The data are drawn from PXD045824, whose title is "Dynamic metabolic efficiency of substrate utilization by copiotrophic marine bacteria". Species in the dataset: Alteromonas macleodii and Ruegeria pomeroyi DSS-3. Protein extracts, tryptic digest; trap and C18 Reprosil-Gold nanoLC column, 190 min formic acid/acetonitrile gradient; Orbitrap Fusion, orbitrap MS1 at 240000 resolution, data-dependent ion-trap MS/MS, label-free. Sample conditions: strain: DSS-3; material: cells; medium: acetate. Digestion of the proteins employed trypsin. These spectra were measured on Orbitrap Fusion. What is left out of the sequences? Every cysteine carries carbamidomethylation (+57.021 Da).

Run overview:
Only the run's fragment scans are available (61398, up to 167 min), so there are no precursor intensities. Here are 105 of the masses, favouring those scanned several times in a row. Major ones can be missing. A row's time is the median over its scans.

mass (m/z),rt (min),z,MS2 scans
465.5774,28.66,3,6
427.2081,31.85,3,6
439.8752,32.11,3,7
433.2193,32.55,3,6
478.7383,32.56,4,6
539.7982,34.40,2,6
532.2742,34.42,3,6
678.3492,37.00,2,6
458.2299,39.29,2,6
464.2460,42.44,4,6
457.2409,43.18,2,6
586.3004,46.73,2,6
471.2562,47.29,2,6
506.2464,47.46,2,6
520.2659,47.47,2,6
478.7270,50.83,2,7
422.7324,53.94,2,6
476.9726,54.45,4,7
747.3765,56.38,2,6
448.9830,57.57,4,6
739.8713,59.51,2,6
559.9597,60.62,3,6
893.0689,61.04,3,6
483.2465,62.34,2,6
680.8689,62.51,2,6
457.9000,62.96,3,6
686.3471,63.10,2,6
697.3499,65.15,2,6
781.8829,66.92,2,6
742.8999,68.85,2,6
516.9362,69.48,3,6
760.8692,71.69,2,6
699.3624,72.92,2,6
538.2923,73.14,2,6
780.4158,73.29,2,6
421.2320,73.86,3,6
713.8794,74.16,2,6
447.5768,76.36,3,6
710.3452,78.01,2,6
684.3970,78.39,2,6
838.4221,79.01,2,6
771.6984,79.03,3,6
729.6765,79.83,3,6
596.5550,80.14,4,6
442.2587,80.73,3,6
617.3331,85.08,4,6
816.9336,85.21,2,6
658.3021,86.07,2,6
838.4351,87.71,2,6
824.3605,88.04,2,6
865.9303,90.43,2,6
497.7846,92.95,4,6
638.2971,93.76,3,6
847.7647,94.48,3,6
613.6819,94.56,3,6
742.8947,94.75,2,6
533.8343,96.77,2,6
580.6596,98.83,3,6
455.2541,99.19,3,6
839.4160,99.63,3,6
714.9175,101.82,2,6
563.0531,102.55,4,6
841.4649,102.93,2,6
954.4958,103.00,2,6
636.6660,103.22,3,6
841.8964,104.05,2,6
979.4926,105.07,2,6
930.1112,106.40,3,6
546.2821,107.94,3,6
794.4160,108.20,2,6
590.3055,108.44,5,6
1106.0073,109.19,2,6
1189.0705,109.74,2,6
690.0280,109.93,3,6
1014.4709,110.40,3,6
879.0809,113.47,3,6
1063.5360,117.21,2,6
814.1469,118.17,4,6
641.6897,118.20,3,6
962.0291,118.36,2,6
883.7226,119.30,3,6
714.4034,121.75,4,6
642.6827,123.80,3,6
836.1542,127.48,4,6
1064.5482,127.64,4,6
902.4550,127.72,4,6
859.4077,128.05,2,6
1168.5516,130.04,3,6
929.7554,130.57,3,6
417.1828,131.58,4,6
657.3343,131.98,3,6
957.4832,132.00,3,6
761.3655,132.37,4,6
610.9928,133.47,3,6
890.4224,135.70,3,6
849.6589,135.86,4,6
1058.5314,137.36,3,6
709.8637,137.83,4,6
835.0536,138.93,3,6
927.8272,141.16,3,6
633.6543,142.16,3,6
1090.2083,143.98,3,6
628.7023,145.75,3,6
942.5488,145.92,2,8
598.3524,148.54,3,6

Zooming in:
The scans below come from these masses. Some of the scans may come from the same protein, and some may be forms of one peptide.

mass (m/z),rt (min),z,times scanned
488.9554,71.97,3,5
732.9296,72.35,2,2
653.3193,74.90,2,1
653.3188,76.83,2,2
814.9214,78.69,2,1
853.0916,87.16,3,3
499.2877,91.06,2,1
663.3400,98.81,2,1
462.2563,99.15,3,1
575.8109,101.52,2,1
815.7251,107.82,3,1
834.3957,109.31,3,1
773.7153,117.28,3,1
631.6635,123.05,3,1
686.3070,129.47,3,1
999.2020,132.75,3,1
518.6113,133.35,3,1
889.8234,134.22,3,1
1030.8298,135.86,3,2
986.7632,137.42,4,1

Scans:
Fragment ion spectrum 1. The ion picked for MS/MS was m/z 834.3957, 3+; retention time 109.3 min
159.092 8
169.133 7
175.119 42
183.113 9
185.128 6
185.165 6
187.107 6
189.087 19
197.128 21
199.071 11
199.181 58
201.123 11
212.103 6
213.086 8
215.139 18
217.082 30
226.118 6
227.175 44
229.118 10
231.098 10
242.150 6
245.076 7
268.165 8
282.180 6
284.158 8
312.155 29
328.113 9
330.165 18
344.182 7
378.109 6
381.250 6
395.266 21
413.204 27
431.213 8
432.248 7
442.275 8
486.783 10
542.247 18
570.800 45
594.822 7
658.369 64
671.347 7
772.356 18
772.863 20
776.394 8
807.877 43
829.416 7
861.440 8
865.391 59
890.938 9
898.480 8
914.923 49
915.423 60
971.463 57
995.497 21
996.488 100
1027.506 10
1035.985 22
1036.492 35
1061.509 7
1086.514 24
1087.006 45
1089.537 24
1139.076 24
First choice: DTLTELVDACAGDNRPDCPILR (very strong, 99%)
Peak identities: 658.369 = y5; 915.423 = y16 2+ isotope; 865.391 = y15 2+; 199.181 = internal IL-CO; 971.463 = y17 2+; 914.923 = y16 2+; 570.800 = y9 2+; 227.175 = internal IL; 807.877 = y14 2+; 175.119 = y1; 1036.492 = y18 2+ isotope; 217.082 = b2; 312.155 = b3-H2O; 413.204 = b4-H2O; 1086.514 = y19 2+; 1035.985 = y18 2+; 197.128 = internal TL-H2O; 772.863 = y13 2+ isotope; 189.087 = a2; 542.247 = b5-H2O; 330.165 = b3; 215.139 = internal TL; 772.356 = y13 2+; 199.071 = b2-H2O; 231.098 = internal TE; 213.086 = internal PD; 431.213 = b4; 344.182 = internal LTE

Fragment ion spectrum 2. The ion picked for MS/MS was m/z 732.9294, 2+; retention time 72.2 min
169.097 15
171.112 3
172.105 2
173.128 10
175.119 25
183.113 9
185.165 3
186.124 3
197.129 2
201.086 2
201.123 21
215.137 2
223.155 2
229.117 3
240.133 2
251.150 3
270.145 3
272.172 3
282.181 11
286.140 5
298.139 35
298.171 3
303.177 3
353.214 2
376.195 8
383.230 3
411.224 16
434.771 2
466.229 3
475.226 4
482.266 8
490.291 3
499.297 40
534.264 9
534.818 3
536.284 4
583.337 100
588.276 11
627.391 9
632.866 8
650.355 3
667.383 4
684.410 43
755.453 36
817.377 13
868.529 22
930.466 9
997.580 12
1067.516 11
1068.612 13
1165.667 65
First choice: LSVPAELAGKPVQR (very strong, 99%)
Peak identities: 583.337 = y11 2+; 1165.667 = y11; 684.410 = y6; 499.297 = y4; 755.453 = y7; 298.139 = internal PAE; 175.119 = y1; 868.529 = y8; 201.123 = b2; 411.224 = internal PAEL; 169.097 = internal PA; 1068.612 = y10; 997.580 = y9; 282.181 = b3-H2O; 173.128 = a2; 183.113 = b2-H2O; 627.391 = y5; 482.266 = y4-NH3; 632.866 = y12 2+; 667.383 = y6-NH3; 186.124 = internal GK; 490.291 = y9-H2O 2+; 303.177 = y2; 434.771 = y8 2+; 197.129 = internal VP; 201.086 = internal AE

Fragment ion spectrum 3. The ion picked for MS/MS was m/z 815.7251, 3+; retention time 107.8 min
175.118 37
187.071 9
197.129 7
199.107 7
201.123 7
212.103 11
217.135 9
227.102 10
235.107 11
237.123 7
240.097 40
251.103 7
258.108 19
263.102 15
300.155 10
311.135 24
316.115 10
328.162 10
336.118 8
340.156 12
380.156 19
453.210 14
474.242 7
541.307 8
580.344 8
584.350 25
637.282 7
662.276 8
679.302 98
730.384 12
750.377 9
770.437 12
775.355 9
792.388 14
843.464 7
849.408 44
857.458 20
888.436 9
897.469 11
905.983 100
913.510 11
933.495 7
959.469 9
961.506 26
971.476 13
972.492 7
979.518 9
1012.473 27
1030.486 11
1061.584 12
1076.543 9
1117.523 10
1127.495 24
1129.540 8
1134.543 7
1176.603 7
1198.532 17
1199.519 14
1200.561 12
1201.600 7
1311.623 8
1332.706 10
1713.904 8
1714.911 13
First choice: LGVQTVSDNGYLADYGLPEYDR (strong, 90%)
Peak identities: 679.302 = y5; 849.408 = y7; 175.118 = y1; 1012.473 = y8; 1127.495 = y9; 1198.532 = y10; 792.388 = y6; 453.210 = y3; 971.476 = b10; 340.156 = y5 2+; 300.155 = internal LAD; 1117.523 = b11-NH3; 775.355 = y6-NH3; 580.344 = b6-H2O; 662.276 = y5-NH3; 1311.623 = y11; 336.118 = internal DYG; 1134.543 = b11
Further peaks fit a co-eluting peptide: EQACFPPGNLGVDKYWPVVNR, 3+, precursor 816.07. Ions: 258.108 = b2; 584.350 = y5; 933.495 = y7; 1061.584 = y8; 1332.706 = y11; 1713.904 = y15

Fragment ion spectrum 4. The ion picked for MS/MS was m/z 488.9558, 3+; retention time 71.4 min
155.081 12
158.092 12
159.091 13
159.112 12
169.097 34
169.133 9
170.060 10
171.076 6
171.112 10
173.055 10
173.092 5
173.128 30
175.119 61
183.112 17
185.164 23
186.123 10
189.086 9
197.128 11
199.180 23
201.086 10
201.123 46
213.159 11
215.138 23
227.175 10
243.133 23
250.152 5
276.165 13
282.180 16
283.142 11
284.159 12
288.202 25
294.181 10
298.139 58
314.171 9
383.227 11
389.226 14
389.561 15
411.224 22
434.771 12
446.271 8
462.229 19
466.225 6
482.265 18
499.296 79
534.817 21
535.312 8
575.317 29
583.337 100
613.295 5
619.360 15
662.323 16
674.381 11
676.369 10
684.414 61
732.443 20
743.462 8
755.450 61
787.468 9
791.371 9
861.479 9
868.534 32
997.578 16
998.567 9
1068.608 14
Same neutral mass as scan 2, in a different charge state. Shared peaks include scan 2's y4, y6, y7, y8, y8 2+, y9, y10 and y11 2+.
First choice: LSVPAELAGKPVQR (very strong, 99%)
Peak identities: 583.337 = y11 2+; 499.296 = y4; 684.414 = y6; 755.450 = y7; 175.119 = y1; 298.139 = internal PAE; 201.123 = b2; 169.097 = internal PA; 868.534 = y8; 173.128 = a2; 215.138 = internal EL-CO; 243.133 = internal EL; 411.224 = internal PAEL; 183.112 = b2-H2O; 282.180 = b3-H2O; 997.578 = y9; 389.561 = y11 3+ isotope; 1068.608 = y10; 389.226 = y11 3+; 434.771 = y8 2+; 158.092 = y1-NH3; 284.159 = internal SVP; 197.128 = internal VP; 186.123 = internal GK; 201.086 = internal AE; 169.133 = internal VP-CO; 314.171 = internal AEL; 173.092 = internal AE-CO; 250.152 = y4 2+
Further peaks fit a co-eluting peptide: STLVEAISR, 2+, precursor 488.28. Ions: 189.086 = b2; 446.271 = y4; 575.317 = y5; 674.381 = y6; 787.468 = y7

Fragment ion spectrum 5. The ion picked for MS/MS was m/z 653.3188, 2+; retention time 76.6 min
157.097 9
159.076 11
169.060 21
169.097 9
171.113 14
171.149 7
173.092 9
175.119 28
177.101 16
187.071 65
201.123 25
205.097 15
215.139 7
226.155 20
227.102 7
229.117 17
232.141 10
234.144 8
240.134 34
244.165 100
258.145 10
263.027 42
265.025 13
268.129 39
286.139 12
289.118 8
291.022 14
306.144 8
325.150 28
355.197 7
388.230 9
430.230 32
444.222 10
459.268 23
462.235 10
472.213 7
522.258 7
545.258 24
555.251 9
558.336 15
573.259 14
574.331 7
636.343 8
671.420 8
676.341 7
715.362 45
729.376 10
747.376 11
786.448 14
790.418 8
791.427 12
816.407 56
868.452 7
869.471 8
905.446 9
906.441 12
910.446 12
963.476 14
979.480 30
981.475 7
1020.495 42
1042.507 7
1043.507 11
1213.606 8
First choice: EGVGFTGIDGEPK (very strong, 99%)
Peak identities: 244.165 = y2; 187.071 = b2; 816.407 = y8; 715.362 = y7; 1020.495 = y10; 268.129 = b3-H2O; 430.230 = y4; 325.150 = b4-H2O; 201.123 = internal ID-CO; 545.258 = y5; 169.060 = b2-H2O; 226.155 = y2-H2O; 229.117 = internal ID; 177.101 = internal GF-CO; 205.097 = internal GF; 963.476 = y9; 171.113 = internal GI; 286.139 = b3; 159.076 = a2; 258.145 = a3; 157.097 = internal GV; 306.144 = internal GFT; 355.197 = y3-H2O; 227.102 = internal EP
Further peaks fit a co-eluting peptide: GMGGAM(ox)DLVAGVGR, 2+, precursor 653.82. Ions: 175.119 = y1; 232.141 = y2; 388.230 = y4; 459.268 = y5; 558.336 = y6; 671.420 = y7; 786.448 = y8

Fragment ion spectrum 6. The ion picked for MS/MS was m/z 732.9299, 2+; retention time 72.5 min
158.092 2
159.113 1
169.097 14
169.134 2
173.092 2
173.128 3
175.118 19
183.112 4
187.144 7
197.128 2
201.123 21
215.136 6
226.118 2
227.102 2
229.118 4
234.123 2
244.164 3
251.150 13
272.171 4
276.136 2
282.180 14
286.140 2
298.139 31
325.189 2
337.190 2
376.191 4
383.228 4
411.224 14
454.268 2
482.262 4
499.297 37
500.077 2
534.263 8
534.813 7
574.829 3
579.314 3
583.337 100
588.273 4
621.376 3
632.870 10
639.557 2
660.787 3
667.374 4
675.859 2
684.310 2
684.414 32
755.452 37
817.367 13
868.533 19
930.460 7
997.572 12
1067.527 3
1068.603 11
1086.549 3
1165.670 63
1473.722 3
The same neutral mass as scan 4, in a different charge state. Recurring here: that scan's y1, y4, y6, y7, y8, y9, y10 and y11 2+.
First choice: LSVPAELAGKPVQR (very strong, 99%)
Peak identities: 583.337 = y11 2+; 1165.670 = y11; 755.452 = y7; 499.297 = y4; 684.414 = y6; 298.139 = internal PAE; 201.123 = b2; 868.533 = y8; 175.118 = y1; 169.097 = internal PA; 411.224 = internal PAEL; 282.180 = b3-H2O; 997.572 = y9; 1068.603 = y10; 632.870 = y12 2+; 534.813 = y10 2+; 482.262 = internal PAELA; 183.112 = b2-H2O; 667.374 = y13-H2O 2+; 173.128 = a2; 579.314 = b6-H2O; 574.829 = y11-NH3 2+; 197.128 = internal VP; 158.092 = y1-NH3; 169.134 = internal VP-CO

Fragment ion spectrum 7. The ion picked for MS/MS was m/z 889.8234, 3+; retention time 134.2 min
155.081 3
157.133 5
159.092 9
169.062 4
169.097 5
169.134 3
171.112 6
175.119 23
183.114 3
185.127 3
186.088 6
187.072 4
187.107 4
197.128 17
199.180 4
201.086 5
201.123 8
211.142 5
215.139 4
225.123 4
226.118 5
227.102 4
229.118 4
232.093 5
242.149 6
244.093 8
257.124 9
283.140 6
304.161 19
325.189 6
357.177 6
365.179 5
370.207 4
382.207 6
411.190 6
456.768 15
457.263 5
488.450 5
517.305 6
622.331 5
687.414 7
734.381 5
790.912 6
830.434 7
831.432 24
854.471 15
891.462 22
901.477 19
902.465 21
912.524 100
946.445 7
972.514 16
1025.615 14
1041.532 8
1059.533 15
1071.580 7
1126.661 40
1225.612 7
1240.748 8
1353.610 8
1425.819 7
First choice: SSGLGGTASDLLLAGQITLPQGLGLTAR (strong, 90%)
Peak identities: 912.524 = y9; 1126.661 = y11; 175.119 = y1; 456.768 = y9 2+; 1059.533 = b12; 1025.615 = y10; 257.124 = internal AGQ; 1041.532 = b12-H2O; 946.445 = b11; 687.414 = y7; 517.305 = y5; 242.149 = internal LAG; 283.140 = internal PQG; 232.093 = b3; 370.207 = internal LAGQ

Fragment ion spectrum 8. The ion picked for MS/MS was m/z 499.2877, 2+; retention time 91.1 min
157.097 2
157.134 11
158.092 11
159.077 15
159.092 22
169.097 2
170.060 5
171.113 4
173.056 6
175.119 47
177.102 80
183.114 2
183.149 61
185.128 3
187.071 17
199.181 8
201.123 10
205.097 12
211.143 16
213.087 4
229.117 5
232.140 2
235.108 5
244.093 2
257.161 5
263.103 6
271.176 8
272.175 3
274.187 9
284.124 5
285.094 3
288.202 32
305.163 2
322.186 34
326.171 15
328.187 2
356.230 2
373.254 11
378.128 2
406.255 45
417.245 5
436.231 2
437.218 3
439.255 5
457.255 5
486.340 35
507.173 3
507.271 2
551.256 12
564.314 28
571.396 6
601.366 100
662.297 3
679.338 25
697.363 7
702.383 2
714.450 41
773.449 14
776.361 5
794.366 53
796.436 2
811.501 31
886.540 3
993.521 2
First choice: ADPIDLVVR (very strong, 99%)
Peak identities: 601.366 = y5; 183.149 = internal PI-CO; 175.119 = y1; 406.255 = y7 2+; 714.450 = y6; 486.340 = y4; 811.501 = y7; 187.071 = b2; 211.143 = internal PI; 326.171 = internal DPI; 159.077 = a2; 158.092 = y1-NH3; 373.254 = y3; 201.123 = internal ID-CO; 274.187 = y2; 257.161 = y2-NH3; 284.124 = b3; 439.255 = internal PIDL; 229.117 = internal ID; 213.087 = internal DP; 356.230 = y3-NH3; 328.187 = internal DLV
Further peaks fit a co-eluting peptide: GFDDFELR, 2+, precursor 499.73. Ions: 205.097 = b2; 288.202 = y2; 417.245 = y3; 564.314 = y4; 679.338 = y5; 794.366 = y6

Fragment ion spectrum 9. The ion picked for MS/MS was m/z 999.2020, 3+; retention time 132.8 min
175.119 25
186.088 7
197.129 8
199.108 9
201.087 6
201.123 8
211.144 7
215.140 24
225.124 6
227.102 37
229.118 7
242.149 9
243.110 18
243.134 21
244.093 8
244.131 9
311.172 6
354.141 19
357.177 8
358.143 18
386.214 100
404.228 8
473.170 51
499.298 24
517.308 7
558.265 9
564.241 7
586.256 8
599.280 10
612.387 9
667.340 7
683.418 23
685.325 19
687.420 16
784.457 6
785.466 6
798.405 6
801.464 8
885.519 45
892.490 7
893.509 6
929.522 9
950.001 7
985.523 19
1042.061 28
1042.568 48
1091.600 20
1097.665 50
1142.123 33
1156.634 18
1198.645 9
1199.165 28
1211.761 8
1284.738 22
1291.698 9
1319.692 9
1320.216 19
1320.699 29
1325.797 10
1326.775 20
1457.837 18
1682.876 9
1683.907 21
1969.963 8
First choice: IDQGGQITVLADAAELDKNLQNGLLTGAR as its M+1 isotope (very strong, 98%)
Peak identities: 386.214 = y4-H2O; 1042.568 = y20 2+ isotope; 1142.123 = y22 2+; 1042.061 = y20 2+; 175.119 = y1; 499.298 = y5-H2O; 1284.738 = y12; 1091.600 = y21 2+; 985.523 = y19 2+; 1156.634 = y11; 243.110 = internal QGG; 687.420 = y7; 599.280 = b6; 1198.645 = y23 2+; 929.522 = y9; 612.387 = y6-H2O; 801.464 = y8; 201.123 = a2; 404.228 = y4; 357.177 = b3; 517.308 = y5; 950.001 = y18 2+; 229.118 = b2; 892.490 = y17 2+

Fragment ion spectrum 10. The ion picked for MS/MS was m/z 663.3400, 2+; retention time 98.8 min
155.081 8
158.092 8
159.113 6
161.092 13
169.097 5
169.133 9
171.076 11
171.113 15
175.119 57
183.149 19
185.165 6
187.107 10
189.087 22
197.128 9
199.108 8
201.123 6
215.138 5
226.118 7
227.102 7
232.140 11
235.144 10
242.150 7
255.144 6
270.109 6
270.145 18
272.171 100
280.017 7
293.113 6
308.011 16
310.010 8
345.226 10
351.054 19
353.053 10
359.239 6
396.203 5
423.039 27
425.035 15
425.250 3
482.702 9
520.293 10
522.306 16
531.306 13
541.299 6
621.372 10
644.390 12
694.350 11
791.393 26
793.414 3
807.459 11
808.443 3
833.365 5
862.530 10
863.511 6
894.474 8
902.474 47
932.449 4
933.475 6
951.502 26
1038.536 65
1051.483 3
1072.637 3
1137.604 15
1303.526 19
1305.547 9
First choice: TSVSGSYLWLGR (strong, 90%)
Peak identities: 1038.536 = y9; 175.119 = y1; 951.502 = y8; 189.087 = b2; 270.145 = b3-H2O; 1137.604 = y10; 531.306 = y4; 161.092 = a2; 644.390 = y5; 807.459 = y6; 171.076 = b2-H2O; 232.140 = y2; 345.226 = y3; 158.092 = y1-NH3; 894.474 = y7

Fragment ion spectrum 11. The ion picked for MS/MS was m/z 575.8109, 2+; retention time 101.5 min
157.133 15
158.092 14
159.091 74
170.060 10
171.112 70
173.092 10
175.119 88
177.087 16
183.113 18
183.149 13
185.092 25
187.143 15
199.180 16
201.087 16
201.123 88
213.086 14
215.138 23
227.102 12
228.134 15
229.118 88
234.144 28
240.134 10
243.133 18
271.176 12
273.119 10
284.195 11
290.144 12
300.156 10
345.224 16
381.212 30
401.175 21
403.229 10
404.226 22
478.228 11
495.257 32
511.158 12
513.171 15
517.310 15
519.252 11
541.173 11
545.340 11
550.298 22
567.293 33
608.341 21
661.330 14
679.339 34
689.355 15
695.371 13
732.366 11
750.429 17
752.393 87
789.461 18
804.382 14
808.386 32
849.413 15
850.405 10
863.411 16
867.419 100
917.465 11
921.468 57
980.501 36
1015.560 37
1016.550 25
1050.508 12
First choice: GLLDGSLNFSK (very strong, 99%)
Peak identities: 867.419 = y8; 752.393 = y7; 171.112 = b2; 980.501 = y9; 567.293 = p-NH3 2+; 495.257 = y4; 381.212 = y3; 234.144 = y2; 608.341 = y5; 849.413 = y8-H2O; 695.371 = y6; 917.465 = b9; 478.228 = y4-NH3; 284.195 = b3
Further peaks fit a co-eluting peptide: VELEEFLDR, 2+, precursor 575.29. Ions: 175.119 = y1; 229.118 = b2; 290.144 = y2; 403.229 = y3; 550.298 = y4; 679.339 = y5; 808.386 = y6; 921.468 = y7; 1050.508 = y8

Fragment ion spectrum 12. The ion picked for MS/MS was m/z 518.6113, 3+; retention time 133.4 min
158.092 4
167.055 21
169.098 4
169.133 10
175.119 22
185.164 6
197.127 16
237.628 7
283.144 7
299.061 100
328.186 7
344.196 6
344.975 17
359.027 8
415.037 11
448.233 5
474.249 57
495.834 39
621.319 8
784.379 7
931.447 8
First choice: VLDVPVFYFPAMR (very strong, 99%)
Peak identities: 474.249 = y4; 175.119 = y1; 931.447 = y7; 621.319 = y5; 784.379 = y6; 328.186 = b3; 237.628 = y4 2+; 344.196 = internal PVF; 185.164 = a2; 158.092 = y1-NH3

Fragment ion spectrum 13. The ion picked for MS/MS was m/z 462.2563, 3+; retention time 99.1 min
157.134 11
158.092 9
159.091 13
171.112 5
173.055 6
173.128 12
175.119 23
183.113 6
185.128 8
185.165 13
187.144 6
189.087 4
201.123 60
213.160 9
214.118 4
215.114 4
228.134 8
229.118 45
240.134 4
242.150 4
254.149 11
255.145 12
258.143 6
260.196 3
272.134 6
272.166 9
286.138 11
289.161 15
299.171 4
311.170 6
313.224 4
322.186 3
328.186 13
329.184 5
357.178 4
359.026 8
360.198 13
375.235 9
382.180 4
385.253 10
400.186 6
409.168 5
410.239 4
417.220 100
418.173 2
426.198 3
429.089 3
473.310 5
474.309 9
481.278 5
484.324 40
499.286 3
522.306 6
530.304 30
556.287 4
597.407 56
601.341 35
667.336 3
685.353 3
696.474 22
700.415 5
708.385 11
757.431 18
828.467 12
First choice: GDIASLAGVAIGAGGR (very strong, 99%)
Peak identities: 417.220 = y5; 601.341 = y7; 530.304 = y6; 175.119 = y1; 757.431 = y9; 289.161 = y3; 360.198 = y4; 828.467 = y10; 286.138 = b3; 158.092 = y1-NH3; 228.134 = internal AGV; 272.134 = y3-NH3; 258.143 = a3; 173.055 = b2; 700.415 = y8; 329.184 = a4; 242.150 = internal LAG; 299.171 = internal AGVA; 357.178 = b4; 215.114 = y2-NH3; 685.353 = b8; 667.336 = b8-H2O; 426.198 = b5-H2O
Further peaks fit a co-eluting peptide: DLVIVLPR, 2+, precursor 462.80. Ions: 229.118 = b2; 328.186 = b3; 385.253 = y3; 484.324 = y4; 597.407 = y5; 696.474 = y6

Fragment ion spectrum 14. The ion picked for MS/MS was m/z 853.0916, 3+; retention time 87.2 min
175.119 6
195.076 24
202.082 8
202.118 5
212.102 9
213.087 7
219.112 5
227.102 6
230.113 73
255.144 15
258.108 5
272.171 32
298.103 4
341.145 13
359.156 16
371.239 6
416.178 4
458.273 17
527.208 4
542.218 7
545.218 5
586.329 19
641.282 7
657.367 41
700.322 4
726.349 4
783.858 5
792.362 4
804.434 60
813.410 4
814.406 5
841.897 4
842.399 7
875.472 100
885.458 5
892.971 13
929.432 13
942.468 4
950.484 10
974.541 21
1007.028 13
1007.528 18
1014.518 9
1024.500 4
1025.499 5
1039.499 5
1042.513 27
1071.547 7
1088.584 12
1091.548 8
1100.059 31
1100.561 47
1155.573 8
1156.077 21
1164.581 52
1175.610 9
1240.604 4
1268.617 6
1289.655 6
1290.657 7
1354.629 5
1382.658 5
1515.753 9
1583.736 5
First choice: TQEGEIDRLPENSNVAFAQSVPR (very strong, 99%)
Peak identities: 875.472 = y8; 230.113 = b2; 804.434 = y7; 1164.581 = y21 2+; 1100.561 = y20 2+ isotope; 657.367 = y6; 272.171 = y2; 1100.059 = y20 2+; 1042.513 = b9; 1156.077 = y21-NH3 2+; 974.541 = y9; 586.329 = y5; 1007.528 = y18 2+ isotope; 458.273 = y4; 359.156 = b3; 255.144 = y2-NH3; 929.432 = b8; 892.971 = y16 2+; 341.145 = b3-H2O; 1007.028 = y18 2+; 1088.584 = y10; 950.484 = y17 2+; 1014.518 = a9; 1515.753 = y14; 1175.610 = y11; 212.102 = b2-H2O; 1091.548 = y20-NH3 2+; 1155.573 = y21-H2O 2+; 202.082 = internal NS; 542.218 = internal PENSN; 213.087 = b2-NH3; 842.399 = b15 2+ isotope; 1071.547 = y19 2+; 1290.657 = y12 isotope; 641.282 = b6-NH3; 1289.655 = y12; 175.119 = y1; 1268.617 = b11; 371.239 = y3; 227.102 = internal PE; 545.218 = b5; 1583.736 = b14; 202.118 = a2; 1025.499 = b9-H2O isotope; 219.112 = internal AF; 258.108 = internal QE; 783.858 = b14-NH3 2+; 1382.658 = b12; 841.897 = b15 2+; 527.208 = b5-H2O; 1024.500 = b9-H2O; 792.362 = b14 2+; 416.178 = b4

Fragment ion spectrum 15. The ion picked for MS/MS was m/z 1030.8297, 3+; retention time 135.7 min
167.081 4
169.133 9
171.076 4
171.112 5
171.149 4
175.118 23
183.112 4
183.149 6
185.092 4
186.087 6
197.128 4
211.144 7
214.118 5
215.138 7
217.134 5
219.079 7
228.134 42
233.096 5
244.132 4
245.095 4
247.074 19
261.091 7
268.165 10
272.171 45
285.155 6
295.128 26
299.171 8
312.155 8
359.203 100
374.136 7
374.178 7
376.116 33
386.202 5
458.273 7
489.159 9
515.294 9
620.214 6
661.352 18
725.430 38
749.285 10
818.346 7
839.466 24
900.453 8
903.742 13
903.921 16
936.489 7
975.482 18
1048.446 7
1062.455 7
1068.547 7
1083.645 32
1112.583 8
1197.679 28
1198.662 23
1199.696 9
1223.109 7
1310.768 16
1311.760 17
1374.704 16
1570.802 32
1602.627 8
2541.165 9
First choice: none found
Seems to contain ions of: DMEMLEINPLIVAEGGSLK, 2+, precursor 1030.03. Ions: 247.074 = b2; 376.116 = b3; 661.352 = y7; 749.285 = b6; 1083.645 = y11; 1197.679 = y12; 1310.768 = y13

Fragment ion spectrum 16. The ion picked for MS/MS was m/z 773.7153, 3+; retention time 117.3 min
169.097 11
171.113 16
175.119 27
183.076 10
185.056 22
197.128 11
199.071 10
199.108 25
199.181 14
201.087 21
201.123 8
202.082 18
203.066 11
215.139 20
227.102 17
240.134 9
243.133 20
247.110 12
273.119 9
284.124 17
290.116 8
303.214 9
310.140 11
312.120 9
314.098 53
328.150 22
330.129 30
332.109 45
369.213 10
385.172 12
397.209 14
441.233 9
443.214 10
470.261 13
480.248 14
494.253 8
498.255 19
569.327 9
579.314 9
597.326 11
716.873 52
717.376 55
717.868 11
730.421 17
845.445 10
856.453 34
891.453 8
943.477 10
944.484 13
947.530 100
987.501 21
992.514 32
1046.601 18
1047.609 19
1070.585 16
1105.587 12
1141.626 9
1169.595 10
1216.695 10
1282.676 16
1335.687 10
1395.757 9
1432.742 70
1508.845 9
First choice: DSEIEAEIPTEIFDINAEKR (very strong, 99%)
Peak identities: 1432.742 = y12; 717.376 = y12 2+ isotope; 314.098 = b3-H2O; 716.873 = y12 2+; 332.109 = b3; 992.514 = y8; 330.129 = internal EAE; 175.119 = y1; 185.056 = b2-H2O; 328.150 = internal PTE; 730.421 = y6; 310.140 = internal PTE-H2O; 203.066 = b2; 845.445 = y7; 1335.687 = y11; 443.214 = internal EIEA; 303.214 = y2; 441.233 = internal EIPT; 312.120 = internal EAE-H2O
Further peaks fit a co-eluting peptide: SNASGPEAVLLIETHSEALINR, 3+, precursor 774.41. Ions: 202.082 = b2; 273.119 = b3; 1169.595 = y10; 1282.676 = y11; 1395.757 = y12; 1508.845 = y13

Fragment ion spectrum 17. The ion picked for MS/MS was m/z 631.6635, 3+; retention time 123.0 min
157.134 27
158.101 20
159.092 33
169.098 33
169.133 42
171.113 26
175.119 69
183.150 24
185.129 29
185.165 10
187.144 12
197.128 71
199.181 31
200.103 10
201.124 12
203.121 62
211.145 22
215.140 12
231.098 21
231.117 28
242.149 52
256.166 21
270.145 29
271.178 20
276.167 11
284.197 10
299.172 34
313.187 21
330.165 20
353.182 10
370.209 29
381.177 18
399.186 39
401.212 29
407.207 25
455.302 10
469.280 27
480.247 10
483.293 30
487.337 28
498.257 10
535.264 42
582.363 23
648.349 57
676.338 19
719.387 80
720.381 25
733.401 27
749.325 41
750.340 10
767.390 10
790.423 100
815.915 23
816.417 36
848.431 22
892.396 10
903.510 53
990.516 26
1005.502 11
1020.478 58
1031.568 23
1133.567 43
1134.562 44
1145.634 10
First choice: MVFDQQLQLAALQMTR (very strong, 99%)
Peak identities: 790.423 = y7; 719.387 = y6; 175.119 = y1; 203.121 = a2; 648.349 = y5; 903.510 = y8; 535.264 = y4; 749.325 = b6; 370.209 = internal QQL; 231.117 = b2; 407.207 = y3; 1031.568 = y9; 313.187 = internal QLA; 256.166 = internal LAA; 276.167 = y2
Further peaks fit a co-eluting peptide: VAIAAGVPVIPATEVLGDDMDAIRK, 4+, precursor 631.10. Ions: 171.113 = b2; 284.197 = b3; 483.293 = b6; 487.337 = y4; 582.363 = b7; 733.401 = y6; 848.431 = y7; 1020.478 = y9; 1133.567 = y10

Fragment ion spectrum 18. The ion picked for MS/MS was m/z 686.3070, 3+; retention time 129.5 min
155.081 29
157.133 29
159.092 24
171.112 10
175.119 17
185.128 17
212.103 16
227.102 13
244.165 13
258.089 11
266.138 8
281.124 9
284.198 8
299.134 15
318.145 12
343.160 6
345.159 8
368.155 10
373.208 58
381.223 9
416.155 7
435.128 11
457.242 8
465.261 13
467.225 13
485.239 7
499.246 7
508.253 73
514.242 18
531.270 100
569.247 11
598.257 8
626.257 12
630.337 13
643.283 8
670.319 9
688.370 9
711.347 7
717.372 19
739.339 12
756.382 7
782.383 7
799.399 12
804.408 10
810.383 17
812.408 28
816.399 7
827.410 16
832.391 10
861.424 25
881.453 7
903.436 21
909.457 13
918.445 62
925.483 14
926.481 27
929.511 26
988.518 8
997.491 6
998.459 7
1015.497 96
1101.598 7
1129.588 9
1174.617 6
First choice: unknown

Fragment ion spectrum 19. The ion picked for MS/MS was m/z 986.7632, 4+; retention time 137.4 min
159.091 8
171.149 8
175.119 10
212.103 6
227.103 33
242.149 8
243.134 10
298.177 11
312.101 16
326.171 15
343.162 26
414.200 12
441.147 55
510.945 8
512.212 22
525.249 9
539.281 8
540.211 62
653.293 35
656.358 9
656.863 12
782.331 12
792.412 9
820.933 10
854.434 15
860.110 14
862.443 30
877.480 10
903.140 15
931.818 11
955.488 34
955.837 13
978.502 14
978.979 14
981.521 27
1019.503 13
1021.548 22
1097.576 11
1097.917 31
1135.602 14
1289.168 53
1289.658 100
First choice: no confident match

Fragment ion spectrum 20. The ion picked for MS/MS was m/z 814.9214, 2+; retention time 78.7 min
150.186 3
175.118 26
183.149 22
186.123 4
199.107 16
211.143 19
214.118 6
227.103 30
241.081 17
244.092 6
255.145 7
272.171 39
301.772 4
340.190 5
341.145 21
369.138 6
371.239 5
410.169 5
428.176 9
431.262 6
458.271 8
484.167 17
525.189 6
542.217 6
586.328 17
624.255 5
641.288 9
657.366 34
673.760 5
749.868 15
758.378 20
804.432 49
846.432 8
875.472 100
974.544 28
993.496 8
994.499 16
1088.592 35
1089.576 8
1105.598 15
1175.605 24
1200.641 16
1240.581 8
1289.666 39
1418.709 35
Against scan 14, the neutral mass is about 928.42 Da lighter. Shared peaks include that scan's y5, y6, y7, y8, y9, y10, y11 and y12. Moved by the same mass: scan 14's b11 to 340.190 (b3 here).
First choice: LPENSNVAFAQSVPR (very strong, 99%)
Peak identities: 875.472 = y8; 804.432 = y7; 272.171 = y2; 1289.666 = y12; 1418.709 = y13; 1088.592 = y10; 657.366 = y6; 227.103 = internal PE; 974.544 = y9; 175.118 = y1; 1175.605 = y11; 183.149 = a2; 341.145 = internal PEN; 758.378 = y14 2+; 211.143 = b2; 586.328 = y5; 199.107 = internal PE-CO; 749.868 = y14-NH3 2+; 641.288 = internal PENSNV; 428.176 = internal PENS; 1240.581 = b12-H2O; 458.271 = y4; 255.145 = y2-NH3; 244.092 = internal EN; 214.118 = internal NV; 542.217 = internal PENSN; 340.190 = b3; 371.239 = y3; 186.123 = internal NV-CO

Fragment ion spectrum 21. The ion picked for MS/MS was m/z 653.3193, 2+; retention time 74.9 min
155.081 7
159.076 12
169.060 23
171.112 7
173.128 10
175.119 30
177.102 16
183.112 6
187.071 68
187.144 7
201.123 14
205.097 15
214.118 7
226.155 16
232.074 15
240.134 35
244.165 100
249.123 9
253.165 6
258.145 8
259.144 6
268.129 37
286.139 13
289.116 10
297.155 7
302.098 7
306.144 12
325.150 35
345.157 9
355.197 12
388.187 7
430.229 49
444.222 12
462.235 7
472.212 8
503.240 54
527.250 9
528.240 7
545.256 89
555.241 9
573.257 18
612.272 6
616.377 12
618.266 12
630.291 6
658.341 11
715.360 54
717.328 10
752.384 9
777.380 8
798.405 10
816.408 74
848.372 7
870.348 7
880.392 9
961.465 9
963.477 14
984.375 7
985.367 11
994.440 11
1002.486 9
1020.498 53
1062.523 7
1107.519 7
Same precursor as scan 5, but 2 min earlier. Recurring here: that scan's b3, y2, y4, y5, y7, y8, y9 and y10.
First choice: EGVGFTGIDGEPK (very strong, 99%)
Peak identities: 244.165 = y2; 545.256 = y5; 816.408 = y8; 187.071 = b2; 715.360 = y7; 1020.498 = y10; 430.229 = y4; 268.129 = b3-H2O; 325.150 = b4-H2O; 169.060 = b2-H2O; 177.102 = internal GF-CO; 226.155 = y2-H2O; 205.097 = internal GF; 963.477 = y9; 286.139 = b3; 159.076 = a2; 355.197 = y3-H2O; 306.144 = internal GFT; 658.341 = y6; 798.405 = y8-H2O; 527.250 = y5-H2O; 1002.486 = y10-H2O; 249.123 = internal FT; 258.145 = a3; 171.112 = internal GI; 214.118 = internal GVG; 302.098 = internal DGE; 630.291 = b7-H2O

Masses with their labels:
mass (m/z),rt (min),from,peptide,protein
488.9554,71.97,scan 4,LSVPAELAGKPVQR,Uncharacterized protein (Q5LP84)
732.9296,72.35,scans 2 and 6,LSVPAELAGKPVQR,Uncharacterized protein (Q5LP84)
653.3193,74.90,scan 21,EGVGFTGIDGEPK,Uncharacterized protein (Q5LP84)
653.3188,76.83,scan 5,EGVGFTGIDGEPK,Uncharacterized protein (Q5LP84)
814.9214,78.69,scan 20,LPENSNVAFAQSVPR,Uncharacterized protein (Q5LP84)
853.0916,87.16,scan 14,TQEGEIDRLPENSNVAFAQSVPR,Uncharacterized protein (Q5LP84)
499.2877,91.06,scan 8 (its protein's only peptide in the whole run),ADPIDLVVR,Uncharacterized protein (Q5LS85) (rests on one peptide)
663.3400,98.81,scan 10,TSVSGSYLWLGR,lptD
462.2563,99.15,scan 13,GDIASLAGVAIGAGGR,Uncharacterized protein (Q5LP84)
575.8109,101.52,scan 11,GLLDGSLNFSK,lptD
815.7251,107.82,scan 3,LGVQTVSDNGYLADYGLPEYDR,lptD
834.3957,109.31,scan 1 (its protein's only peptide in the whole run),DTLTELVDACAGDNRPDCPILR,cueR (rests on one peptide)
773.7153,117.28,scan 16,DSEIEAEIPTEIFDINAEKR,lptD
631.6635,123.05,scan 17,MVFDQQLQLAALQMTR,lptD
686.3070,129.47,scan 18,unknown,-
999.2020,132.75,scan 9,IDQGGQITVLADAAELDKNLQNGLLTGAR as its M+1 isotope,lptD
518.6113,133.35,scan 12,VLDVPVFYFPAMR,lptD
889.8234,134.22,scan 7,SSGLGGTASDLLLAGQITLPQGLGLTAR,lptD
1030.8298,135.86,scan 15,unknown,-
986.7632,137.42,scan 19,unknown,-

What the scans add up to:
- Scans 2, 4, 5, 6, 13, 14, 20 and 21: 5 peptides of Uncharacterized protein (SPO2964, Q5LP84). These scans cover residues 71-83, 99-112, 118-133 and 165-187 of its 216 residues.
- Scans 3, 7, 9, 10, 11, 12, 16 and 17: 8 peptides of LPS-assembly protein LptD (lptD, Q5LQN3). These scans cover residues 91-135, 187-199, 302-323, 351-370, 556-594 and 606-617 of its 718 residues.